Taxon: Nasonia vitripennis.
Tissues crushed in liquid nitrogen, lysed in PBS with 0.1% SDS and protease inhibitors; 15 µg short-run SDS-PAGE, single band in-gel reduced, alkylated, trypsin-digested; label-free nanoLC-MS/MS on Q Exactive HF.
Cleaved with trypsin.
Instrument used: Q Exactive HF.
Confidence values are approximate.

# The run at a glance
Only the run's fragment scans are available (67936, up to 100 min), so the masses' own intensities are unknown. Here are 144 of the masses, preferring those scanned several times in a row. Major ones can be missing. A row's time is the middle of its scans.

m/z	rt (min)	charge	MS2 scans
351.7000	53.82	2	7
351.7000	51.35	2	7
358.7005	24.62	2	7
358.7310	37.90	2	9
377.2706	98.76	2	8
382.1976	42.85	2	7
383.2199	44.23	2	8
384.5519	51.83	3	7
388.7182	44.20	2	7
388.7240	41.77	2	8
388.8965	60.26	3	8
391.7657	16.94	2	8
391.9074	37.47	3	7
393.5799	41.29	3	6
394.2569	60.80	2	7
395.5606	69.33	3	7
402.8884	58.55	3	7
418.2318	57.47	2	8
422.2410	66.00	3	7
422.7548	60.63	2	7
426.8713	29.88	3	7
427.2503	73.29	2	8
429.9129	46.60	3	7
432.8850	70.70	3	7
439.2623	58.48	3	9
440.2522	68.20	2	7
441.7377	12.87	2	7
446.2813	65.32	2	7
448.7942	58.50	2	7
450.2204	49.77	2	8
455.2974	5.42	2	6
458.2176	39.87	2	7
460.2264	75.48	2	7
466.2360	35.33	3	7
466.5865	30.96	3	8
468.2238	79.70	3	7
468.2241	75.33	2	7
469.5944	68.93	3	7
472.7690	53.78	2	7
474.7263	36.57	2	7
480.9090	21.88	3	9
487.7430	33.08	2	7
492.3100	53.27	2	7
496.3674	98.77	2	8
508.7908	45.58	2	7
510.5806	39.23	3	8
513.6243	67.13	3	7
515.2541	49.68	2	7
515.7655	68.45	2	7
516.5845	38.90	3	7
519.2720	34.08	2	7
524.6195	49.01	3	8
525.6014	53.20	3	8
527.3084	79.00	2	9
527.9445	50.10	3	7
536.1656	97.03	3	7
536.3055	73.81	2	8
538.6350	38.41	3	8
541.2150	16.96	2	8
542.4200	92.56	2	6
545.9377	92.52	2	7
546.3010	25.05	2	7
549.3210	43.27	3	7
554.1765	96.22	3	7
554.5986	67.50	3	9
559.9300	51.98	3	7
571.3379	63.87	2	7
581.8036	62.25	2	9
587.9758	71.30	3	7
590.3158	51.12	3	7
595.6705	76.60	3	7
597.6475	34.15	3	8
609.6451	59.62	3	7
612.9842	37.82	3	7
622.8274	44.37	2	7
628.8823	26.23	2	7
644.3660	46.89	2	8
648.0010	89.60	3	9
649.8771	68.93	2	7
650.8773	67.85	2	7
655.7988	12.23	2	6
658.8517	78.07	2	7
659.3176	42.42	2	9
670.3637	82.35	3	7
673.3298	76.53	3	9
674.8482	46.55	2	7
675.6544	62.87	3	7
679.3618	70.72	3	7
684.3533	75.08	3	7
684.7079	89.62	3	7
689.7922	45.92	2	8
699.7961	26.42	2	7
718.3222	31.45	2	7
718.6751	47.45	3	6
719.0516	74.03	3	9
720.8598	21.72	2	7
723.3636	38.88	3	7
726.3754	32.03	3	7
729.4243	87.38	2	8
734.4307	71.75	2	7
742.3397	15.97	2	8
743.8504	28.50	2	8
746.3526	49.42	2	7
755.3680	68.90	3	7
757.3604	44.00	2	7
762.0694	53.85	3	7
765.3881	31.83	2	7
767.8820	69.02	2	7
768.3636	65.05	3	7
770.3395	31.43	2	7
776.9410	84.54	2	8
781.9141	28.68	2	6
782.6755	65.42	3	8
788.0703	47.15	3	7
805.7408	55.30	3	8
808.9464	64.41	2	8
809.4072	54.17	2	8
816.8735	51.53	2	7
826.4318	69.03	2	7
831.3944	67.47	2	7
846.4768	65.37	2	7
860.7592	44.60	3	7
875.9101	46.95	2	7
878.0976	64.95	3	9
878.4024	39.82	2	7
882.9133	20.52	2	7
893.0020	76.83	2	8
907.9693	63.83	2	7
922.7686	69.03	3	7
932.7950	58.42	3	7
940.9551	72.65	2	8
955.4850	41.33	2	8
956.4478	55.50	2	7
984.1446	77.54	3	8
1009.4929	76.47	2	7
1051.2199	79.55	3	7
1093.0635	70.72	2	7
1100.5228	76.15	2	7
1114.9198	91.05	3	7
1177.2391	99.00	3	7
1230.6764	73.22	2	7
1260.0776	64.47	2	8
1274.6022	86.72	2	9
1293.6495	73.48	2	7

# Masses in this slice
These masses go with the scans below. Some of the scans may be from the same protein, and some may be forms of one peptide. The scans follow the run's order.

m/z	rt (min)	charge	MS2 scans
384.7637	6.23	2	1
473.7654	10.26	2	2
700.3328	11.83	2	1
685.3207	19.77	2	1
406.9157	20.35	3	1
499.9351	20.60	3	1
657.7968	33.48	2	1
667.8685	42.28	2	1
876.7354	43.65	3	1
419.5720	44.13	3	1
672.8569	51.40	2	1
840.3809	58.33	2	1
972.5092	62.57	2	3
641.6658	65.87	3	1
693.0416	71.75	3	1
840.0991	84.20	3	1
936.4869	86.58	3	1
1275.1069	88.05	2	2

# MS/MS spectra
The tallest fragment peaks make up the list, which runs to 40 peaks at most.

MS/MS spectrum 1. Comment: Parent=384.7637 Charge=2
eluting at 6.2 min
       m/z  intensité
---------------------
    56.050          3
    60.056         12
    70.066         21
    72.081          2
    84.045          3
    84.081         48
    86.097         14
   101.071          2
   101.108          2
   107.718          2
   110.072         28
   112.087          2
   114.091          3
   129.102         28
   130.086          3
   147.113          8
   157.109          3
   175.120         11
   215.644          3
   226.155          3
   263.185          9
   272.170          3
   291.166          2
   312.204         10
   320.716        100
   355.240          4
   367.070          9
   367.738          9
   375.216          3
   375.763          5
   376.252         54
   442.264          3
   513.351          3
Peptide matches: none found

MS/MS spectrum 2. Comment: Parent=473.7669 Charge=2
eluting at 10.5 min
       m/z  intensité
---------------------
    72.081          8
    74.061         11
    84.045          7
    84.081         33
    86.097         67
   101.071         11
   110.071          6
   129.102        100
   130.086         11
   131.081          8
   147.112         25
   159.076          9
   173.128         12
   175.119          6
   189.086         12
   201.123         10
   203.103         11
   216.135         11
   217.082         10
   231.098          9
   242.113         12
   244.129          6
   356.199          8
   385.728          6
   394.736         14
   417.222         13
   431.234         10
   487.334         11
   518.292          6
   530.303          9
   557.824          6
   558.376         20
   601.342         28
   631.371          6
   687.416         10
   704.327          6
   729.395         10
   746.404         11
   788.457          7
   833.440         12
Peptide matches:
  ISDLDKQK: 90%
  GTTEAALRK: 5%
The fragments do not clearly separate these candidates.
Fragment ions, taking the likeliest candidate:
Q-NH3 immonium 84.045
K-NH3 immonium 84.081
L/I immonium 86.097
Q immonium 101.071
y1-H2O 129.102
y1-NH3 130.086
y1 147.112
a2 173.128
b2 201.123
y7++ 417.222
y4 518.292
y5 631.371
y6 746.404
y7 833.440

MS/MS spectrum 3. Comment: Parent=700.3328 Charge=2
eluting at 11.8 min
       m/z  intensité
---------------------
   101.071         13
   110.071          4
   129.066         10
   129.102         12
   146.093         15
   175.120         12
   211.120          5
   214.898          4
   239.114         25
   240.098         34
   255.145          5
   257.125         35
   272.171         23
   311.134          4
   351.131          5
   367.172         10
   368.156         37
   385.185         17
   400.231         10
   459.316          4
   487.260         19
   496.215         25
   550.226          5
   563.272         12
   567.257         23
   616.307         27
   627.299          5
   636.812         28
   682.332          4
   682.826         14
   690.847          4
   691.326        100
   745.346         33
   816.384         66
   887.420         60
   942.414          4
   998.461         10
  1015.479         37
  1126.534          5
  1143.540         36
Peptide matches:
  QQQQAAEESGAPR: 99%
Fragment ions:
a1 101.071
int GA 129.066
y1 175.120
b2-H2O 239.114
b2-NH3 240.098
y2-NH3 255.145
b2 257.125
y2 272.171
b3-H2O 367.172
b3-NH3 368.156
b3 385.185
y4 400.231
y5 487.260
b4-NH3 496.215
y11-H2O++ 563.272
b5-NH3 567.257
y6 616.307
y12-H2O++ 627.299
p-H2O++ 691.326
y7 745.346
y8 816.384
y9 887.420
y10-NH3 998.461
y10 1015.479
y11 1143.540

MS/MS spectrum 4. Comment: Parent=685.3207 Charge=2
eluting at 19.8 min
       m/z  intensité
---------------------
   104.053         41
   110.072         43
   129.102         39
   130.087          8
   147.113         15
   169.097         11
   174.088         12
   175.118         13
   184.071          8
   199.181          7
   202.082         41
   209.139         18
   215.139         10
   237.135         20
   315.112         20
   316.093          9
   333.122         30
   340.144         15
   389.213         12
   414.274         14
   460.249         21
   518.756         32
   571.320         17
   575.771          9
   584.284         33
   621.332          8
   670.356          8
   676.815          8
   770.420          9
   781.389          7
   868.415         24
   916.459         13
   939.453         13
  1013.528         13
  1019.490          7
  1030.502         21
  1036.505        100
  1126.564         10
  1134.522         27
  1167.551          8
Peptide matches:
  AMHNGNWVAGGQK: 90%
Fragment ions:
M immonium 104.053
H immonium 110.072
y1-H2O 129.102
y1-NH3 130.087
y1 147.113
b3 340.144
y4 389.213
y5 460.249
y11-NH3++ 575.771
y11++ 584.284
p-NH3++ 676.815
y9 916.459
y10 1030.502
y11 1167.551
Further peaks fit a co-eluting peptide: NSMPASSYQQQK (2+, m/z 684.81): b2 202.082, b3 333.122, y7 868.415, y8 939.453, y9 1036.505

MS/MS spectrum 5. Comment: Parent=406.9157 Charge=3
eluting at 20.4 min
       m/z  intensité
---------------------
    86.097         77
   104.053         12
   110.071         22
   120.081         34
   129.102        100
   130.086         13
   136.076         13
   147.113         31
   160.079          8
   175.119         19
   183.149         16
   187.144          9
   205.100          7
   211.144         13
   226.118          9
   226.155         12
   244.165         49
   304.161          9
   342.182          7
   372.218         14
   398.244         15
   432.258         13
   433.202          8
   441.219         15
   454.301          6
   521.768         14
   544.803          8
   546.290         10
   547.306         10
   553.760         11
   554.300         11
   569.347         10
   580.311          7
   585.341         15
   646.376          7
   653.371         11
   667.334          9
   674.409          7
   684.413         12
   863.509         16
Peptide matches:
  LNKPLVIHER: 99%
Fragment ions:
L/I immonium 86.097
H immonium 110.071
y1 175.119
y2 304.161
y7++ 432.258
y3 441.219
y4 554.300
y5 653.371
y7 863.509
Further peaks fit a co-eluting peptide: KVMPIPK (2+, m/z 406.76): y1 147.113, y2 244.165, y4 454.301, b5 569.347, y5 585.341, y6 684.413

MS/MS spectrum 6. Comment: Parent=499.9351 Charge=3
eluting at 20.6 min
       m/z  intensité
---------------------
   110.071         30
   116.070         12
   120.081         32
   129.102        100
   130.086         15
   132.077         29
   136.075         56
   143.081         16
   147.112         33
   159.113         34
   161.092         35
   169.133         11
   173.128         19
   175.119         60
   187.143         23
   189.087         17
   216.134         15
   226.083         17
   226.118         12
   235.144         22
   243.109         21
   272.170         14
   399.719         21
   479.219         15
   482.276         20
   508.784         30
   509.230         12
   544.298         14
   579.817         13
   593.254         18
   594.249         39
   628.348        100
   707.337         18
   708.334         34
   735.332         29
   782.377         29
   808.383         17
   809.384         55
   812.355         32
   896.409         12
Peptide matches:
  NQPAAPPPRPEAPR: 90%
Fragment ions:
y1 175.119
b2-NH3 226.083
b2 243.109
y2 272.170
y9++ 508.784
y10++ 544.298
y11++ 579.817
y12++ 628.348

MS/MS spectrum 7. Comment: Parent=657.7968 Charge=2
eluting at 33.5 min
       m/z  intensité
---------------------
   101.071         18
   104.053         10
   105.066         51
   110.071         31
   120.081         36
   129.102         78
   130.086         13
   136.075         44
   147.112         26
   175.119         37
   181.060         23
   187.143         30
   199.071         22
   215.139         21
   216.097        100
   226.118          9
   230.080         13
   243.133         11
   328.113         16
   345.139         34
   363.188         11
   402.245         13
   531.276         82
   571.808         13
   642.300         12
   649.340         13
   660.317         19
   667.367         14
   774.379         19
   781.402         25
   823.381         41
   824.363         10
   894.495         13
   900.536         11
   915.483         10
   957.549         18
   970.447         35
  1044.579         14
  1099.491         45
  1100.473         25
Peptide matches:
  SQEFYEPASEK: 99%
Fragment ions:
Q immonium 101.071
F immonium 120.081
y1-H2O 129.102
y1-NH3 130.086
Y immonium 136.075
y1 147.112
b2-NH3 199.071
b2 216.097
b3-NH3 328.113
b3 345.139
y3 363.188
y5 531.276
y6 660.317
y7 823.381
y8 970.447
y9 1099.491

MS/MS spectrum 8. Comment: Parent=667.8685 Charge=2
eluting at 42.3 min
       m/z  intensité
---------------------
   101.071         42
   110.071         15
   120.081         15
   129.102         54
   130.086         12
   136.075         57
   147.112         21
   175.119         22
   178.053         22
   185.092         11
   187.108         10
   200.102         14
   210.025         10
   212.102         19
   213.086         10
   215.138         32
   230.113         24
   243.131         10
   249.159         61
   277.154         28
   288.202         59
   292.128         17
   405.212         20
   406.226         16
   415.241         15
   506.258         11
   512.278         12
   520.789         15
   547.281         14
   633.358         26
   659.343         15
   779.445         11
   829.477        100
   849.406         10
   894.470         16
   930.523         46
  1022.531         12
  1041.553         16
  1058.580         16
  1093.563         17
Peptide matches:
  LYQTPVGAVATSK: 99%
Fragment ions:
Q immonium 101.071
y1-H2O 129.102
y1-NH3 130.086
Y immonium 136.075
y1 147.112
int QT-H2O 212.102
int QT 230.113
a2 249.159
b2 277.154
int YQ 292.128
b3 405.212
y4 406.226
y9++ 415.241
b4 506.258
y11-H2O++ 520.789
y7 633.358
y9 829.477
y10 930.523
y11-NH3 1041.553
y11 1058.580

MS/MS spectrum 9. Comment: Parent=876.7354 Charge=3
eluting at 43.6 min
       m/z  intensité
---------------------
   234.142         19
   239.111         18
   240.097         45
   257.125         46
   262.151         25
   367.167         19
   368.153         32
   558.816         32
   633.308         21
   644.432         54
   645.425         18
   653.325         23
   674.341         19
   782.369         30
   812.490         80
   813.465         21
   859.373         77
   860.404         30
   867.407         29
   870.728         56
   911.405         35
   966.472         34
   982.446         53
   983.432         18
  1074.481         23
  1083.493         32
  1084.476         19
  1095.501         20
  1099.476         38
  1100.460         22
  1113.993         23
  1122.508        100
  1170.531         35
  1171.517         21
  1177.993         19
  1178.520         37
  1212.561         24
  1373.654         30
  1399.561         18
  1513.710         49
Peptide matches:
  QQQPTDRFDINDSTAEEQQYSK: 90%
Fragment ions:
y2 234.142
b2-H2O 239.111
b2-NH3 240.097
b2 257.125
b3-H2O 367.167
b3-NH3 368.153
y5 653.325
y6 782.369
p-H2O+++ 870.728
y7 911.405
y8 982.446
y9 1083.493
b9-NH3 1099.476
y19-NH3++ 1113.993
y19++ 1122.508
y10 1170.531
b10-NH3 1212.561

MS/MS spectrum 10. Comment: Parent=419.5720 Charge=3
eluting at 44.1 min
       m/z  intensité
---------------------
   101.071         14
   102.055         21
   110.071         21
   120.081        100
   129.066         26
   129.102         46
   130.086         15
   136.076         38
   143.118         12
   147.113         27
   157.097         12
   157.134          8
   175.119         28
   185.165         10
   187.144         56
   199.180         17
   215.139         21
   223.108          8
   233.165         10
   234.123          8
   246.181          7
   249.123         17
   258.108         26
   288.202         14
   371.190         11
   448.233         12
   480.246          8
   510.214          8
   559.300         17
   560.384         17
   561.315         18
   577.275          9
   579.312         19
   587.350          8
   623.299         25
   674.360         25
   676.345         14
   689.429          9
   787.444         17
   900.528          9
Peptide matches:
  VGAELIINHYK: 99%
Fragment ions:
E immonium 102.055
H immonium 110.071
a2 129.102
y1-NH3 130.086
Y immonium 136.076
y1 147.113
b2 157.097
int GAE 258.108
int GAEL 371.190
y10++ 579.312
y5 674.360
y6 787.444
y7 900.528

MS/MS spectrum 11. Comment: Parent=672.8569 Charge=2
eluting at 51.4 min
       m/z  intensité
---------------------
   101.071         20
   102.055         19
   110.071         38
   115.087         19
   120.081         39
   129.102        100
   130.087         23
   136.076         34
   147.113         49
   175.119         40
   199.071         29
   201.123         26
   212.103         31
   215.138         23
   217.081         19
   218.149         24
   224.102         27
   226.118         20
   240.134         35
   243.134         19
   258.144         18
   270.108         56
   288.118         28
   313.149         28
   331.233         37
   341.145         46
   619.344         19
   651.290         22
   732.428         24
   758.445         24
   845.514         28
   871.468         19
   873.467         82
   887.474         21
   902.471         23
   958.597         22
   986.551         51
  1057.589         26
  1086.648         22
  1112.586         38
Peptide matches:
  ESAALDENAILAK: 99%
Fragment ions:
a1 102.055
y1-H2O 129.102
y1-NH3 130.087
y1 147.113
b2-H2O 199.071
y2-NH3 201.123
b2 217.081
y2 218.149
b3-H2O 270.108
b3 288.118
y3 331.233
b4-H2O 341.145
y7 758.445
y8 873.467
y9 986.551
y10 1057.589

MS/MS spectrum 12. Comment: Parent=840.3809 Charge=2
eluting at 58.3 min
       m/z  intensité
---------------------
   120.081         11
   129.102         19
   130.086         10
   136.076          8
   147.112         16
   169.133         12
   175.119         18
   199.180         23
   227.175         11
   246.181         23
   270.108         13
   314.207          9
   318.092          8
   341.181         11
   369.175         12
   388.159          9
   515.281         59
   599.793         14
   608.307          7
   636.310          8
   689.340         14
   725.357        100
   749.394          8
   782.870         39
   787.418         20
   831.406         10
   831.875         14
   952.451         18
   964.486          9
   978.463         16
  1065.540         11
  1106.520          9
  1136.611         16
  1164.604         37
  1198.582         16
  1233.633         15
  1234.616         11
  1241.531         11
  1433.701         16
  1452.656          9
Peptide matches: no confident match
Some peaks fit a peptide that may have been co-isolated: RPYYTVGDLVPGDVK (2+, m/z 839.95): y1 147.112, y2 246.181, y5 515.281, b8 952.451, b9 1065.540, b10 1164.604, b13 1433.701

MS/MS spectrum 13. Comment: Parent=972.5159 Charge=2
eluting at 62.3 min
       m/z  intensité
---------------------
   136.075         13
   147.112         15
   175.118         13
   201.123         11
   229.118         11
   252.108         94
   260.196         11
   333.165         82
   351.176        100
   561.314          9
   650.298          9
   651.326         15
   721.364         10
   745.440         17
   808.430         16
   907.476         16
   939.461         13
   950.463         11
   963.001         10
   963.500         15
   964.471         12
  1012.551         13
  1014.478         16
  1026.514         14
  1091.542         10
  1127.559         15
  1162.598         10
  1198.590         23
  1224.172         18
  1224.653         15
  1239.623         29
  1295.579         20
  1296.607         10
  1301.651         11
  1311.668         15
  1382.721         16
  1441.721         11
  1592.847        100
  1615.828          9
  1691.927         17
Peptide matches:
  HNVPIALATSSSAESFALK via the M+1 peak: 99%
Fragment ions:
y1 147.112
b2 252.108
y2 260.196
b3-H2O 333.165
b3 351.176
b5 561.314
b7 745.440
y9 939.461
p-H2O++ 963.001
p-NH3++ 963.500
y10 1026.514
y11 1127.559
y12 1198.590
y13 1311.668
y14 1382.721
y16 1592.847
y17 1691.927

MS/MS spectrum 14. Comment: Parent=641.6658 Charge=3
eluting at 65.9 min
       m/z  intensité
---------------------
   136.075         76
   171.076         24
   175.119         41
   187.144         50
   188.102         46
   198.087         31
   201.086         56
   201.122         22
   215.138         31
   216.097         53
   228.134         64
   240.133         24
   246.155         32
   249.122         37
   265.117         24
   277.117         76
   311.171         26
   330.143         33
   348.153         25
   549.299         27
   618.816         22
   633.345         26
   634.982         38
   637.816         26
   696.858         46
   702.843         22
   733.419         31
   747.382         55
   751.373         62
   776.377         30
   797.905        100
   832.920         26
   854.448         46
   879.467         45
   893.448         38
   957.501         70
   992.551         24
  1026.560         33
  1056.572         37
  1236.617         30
Peptide matches:
  NTITTGVDELKTQFEAR: 99%
Fragment ions:
y1 175.119
int TI-CO 187.144
y3++ 188.102
b2-H2O 198.087
int EA 201.086
int TI 215.138
b2 216.097
y2 246.155
int FE-CO 249.122
int FE 277.117
b3-H2O 311.171
int FEA-H2O 330.143
int FEA 348.153
y10++ 618.816
y12++ 696.858
y13++ 747.382
y6 751.373
y14++ 797.905
y15++ 854.448
y7 879.467
y8 992.551
y10 1236.617

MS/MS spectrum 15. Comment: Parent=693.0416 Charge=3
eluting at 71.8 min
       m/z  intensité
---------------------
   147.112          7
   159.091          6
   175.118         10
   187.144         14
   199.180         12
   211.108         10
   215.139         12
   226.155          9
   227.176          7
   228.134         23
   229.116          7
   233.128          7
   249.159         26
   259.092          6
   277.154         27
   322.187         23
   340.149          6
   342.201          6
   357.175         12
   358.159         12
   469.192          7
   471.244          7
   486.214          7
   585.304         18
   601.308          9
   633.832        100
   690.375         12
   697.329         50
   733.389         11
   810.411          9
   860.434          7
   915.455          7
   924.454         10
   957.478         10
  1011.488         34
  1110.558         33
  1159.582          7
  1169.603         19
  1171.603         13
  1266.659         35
Peptide matches:
  VQEEVILPPGLEHSFVQR: 90%
Fragment ions:
y1 175.118
int IL-CO 199.180
b2-NH3 211.108
int IL 227.176
b2 228.134
int EV 229.116
int EE 259.092
b3-NH3 340.149
int EVI 342.201
b3 357.175
int EEV 358.159
b4-NH3 469.192
int EEVI 471.244
b4 486.214
y10++ 585.304
y11++ 633.832
y12++ 690.375
y10 1169.603
y11 1266.659
Further peaks fit a co-eluting peptide: IYVSNIPYDFR (2+, m/z 693.86): b2 277.154, y2 322.187, y5 697.329, y6 810.411, y7 924.454, y8 1011.488, y9 1110.558

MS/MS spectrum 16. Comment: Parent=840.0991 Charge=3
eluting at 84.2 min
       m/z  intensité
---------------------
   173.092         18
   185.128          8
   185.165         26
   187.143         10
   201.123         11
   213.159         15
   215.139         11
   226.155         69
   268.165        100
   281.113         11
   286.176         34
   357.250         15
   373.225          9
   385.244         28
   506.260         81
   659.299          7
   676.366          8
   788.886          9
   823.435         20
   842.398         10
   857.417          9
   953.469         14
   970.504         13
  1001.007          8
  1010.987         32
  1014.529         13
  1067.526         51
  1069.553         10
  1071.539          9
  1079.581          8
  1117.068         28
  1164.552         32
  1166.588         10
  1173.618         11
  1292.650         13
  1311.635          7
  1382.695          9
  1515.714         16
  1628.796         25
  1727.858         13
Peptide matches:
  ATLVIDSLEHFKPEDFGLPKFD: 99%
Fragment ions:
b2 173.092
int LV-CO 185.165
int TL-CO 187.143
int SL 201.123
int LV 213.159
int TL 215.139
int KP 226.155
b3-H2O 268.165
y2 281.113
b3 286.176
a4 357.250
int FKP 373.225
b4 385.244
y4 506.260
int PEDFGL 659.299
y6 676.366
y13++ 788.886
y7 823.435
y16++ 953.469
y17++ 1010.987
y18++ 1067.526
b10 1079.581
y19++ 1117.068
y10 1164.552
y11 1292.650

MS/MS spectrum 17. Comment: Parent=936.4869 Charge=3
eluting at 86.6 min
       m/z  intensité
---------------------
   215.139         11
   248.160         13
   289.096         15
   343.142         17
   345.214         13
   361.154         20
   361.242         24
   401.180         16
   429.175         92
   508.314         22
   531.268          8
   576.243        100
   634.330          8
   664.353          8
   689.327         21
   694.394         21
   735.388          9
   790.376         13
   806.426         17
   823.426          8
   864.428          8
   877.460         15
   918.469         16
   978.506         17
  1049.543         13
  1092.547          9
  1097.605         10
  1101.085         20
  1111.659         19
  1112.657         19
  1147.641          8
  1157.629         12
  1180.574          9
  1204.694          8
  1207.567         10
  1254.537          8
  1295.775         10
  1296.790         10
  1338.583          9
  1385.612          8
Peptide matches:
  C[Carbamidomethyl]SLMLGDIVETETAISKLEQLEPTK via the M+2 peak: 60%
  another sequence or form: 40%
Fragment ions:
y2 248.160
b3-H2O 343.142
y3 345.214
b3 361.154
y20++ 1101.085
y21++ 1157.629

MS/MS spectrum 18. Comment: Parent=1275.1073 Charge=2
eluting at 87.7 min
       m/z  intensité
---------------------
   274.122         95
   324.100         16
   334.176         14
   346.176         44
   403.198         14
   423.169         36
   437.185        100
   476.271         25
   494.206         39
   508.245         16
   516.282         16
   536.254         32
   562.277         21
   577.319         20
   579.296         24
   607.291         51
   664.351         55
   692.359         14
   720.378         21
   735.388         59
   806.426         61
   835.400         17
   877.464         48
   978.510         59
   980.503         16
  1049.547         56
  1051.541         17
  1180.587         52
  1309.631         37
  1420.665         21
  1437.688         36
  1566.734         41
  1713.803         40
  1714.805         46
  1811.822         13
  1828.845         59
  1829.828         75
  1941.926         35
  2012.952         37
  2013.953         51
Peptide matches: unknown
Some peaks fit a peptide that may have been co-isolated: LC[Carbamidomethyl]YVALDFEQEMATAAASTSLEK (2+, m/z 1274.60): b2 274.122, b3 437.185, y4 476.271, b4 536.254, y5 577.319, b5 607.291, y6 664.351, b6 720.378, y7 735.388, y8 806.426, b7 835.400, y9 877.464, y10 978.510, y11 1049.547, y12 1180.587, y13 1309.631, y14 1437.688, y15 1566.734, y16 1713.803, y19 2012.952

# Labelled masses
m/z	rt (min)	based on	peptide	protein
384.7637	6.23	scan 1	not assigned	-
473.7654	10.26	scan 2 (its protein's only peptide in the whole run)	ISDLDKQK	Gamma-aminobutyric acid receptor-associated protein (A0A7M7GEM3) (rests on one peptide)
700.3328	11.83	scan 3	QQQQAAEESGAPR	PSP proline-rich domain-containing protein (A0A7M7H918)
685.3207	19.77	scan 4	AMHNGNWVAGGQK	Protein unzipped (A0A7M7QVR6)
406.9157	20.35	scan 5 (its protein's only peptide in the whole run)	LNKPLVIHER	Deoxyribonuclease TATDN1 (A0A7M7HCG4) (rests on one peptide)
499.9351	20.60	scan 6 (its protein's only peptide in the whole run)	NQPAAPPPRPEAPR	RNA-binding protein 25 (A0A7M7H746) (rests on one peptide)
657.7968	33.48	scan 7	SQEFYEPASEK	PSP proline-rich domain-containing protein (A0A7M7H918)
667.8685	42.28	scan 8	LYQTPVGAVATSK	Protein unzipped (A0A7M7QVR6)
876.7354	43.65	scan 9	QQQPTDRFDINDSTAEEQQYSK	Protein unzipped (A0A7M7QVR6)
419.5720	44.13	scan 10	VGAELIINHYK	a variant or close relative of pseudouridine 5'-phosphatase (A0A7M7GDA1)
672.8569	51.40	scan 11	ESAALDENAILAK	Protein unzipped (A0A7M7QVR6)
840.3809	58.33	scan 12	not assigned	-
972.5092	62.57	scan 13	HNVPIALATSSSAESFALK via the M+1 peak	pseudouridine 5'-phosphatase (A0A7M7GDA1)
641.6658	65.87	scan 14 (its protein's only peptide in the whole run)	NTITTGVDELKTQFEAR	Complexin (A0A7M7QL23) (rests on one peptide)
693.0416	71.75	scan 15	VQEEVILPPGLEHSFVQR	PSP proline-rich domain-containing protein (A0A7M7H918)
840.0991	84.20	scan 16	ATLVIDSLEHFKPEDFGLPKFD	pseudouridine 5'-phosphatase (A0A7M7GDA1)
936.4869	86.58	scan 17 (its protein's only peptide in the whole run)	C[Carbamidomethyl]SLMLGDIVETETAISKLEQLEPTK via the M+2 peak (uncertain)	J domain-containing protein (A0A7M7G3X3), if the peptide is right (rests on one peptide)
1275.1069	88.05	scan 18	not assigned	-

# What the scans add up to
- Scans 3, 7 and 15: 3 peptides of PSP proline-rich domain-containing protein (100118690, A0A7M7H918). These scans cover residues 2-19, 21-31 and 157-169 of its 632 residues.
- Scans 4, 8, 9 and 11: 4 peptides of Protein unzipped (A0A7M7QVR6). These scans cover residues 84-96, 136-148 and 404-438 of its 482 residues.
- Scans 10, 13 and 16: 3 peptides of pseudouridine 5'-phosphatase (100113625, A0A7M7GDA1) or of its close relatives.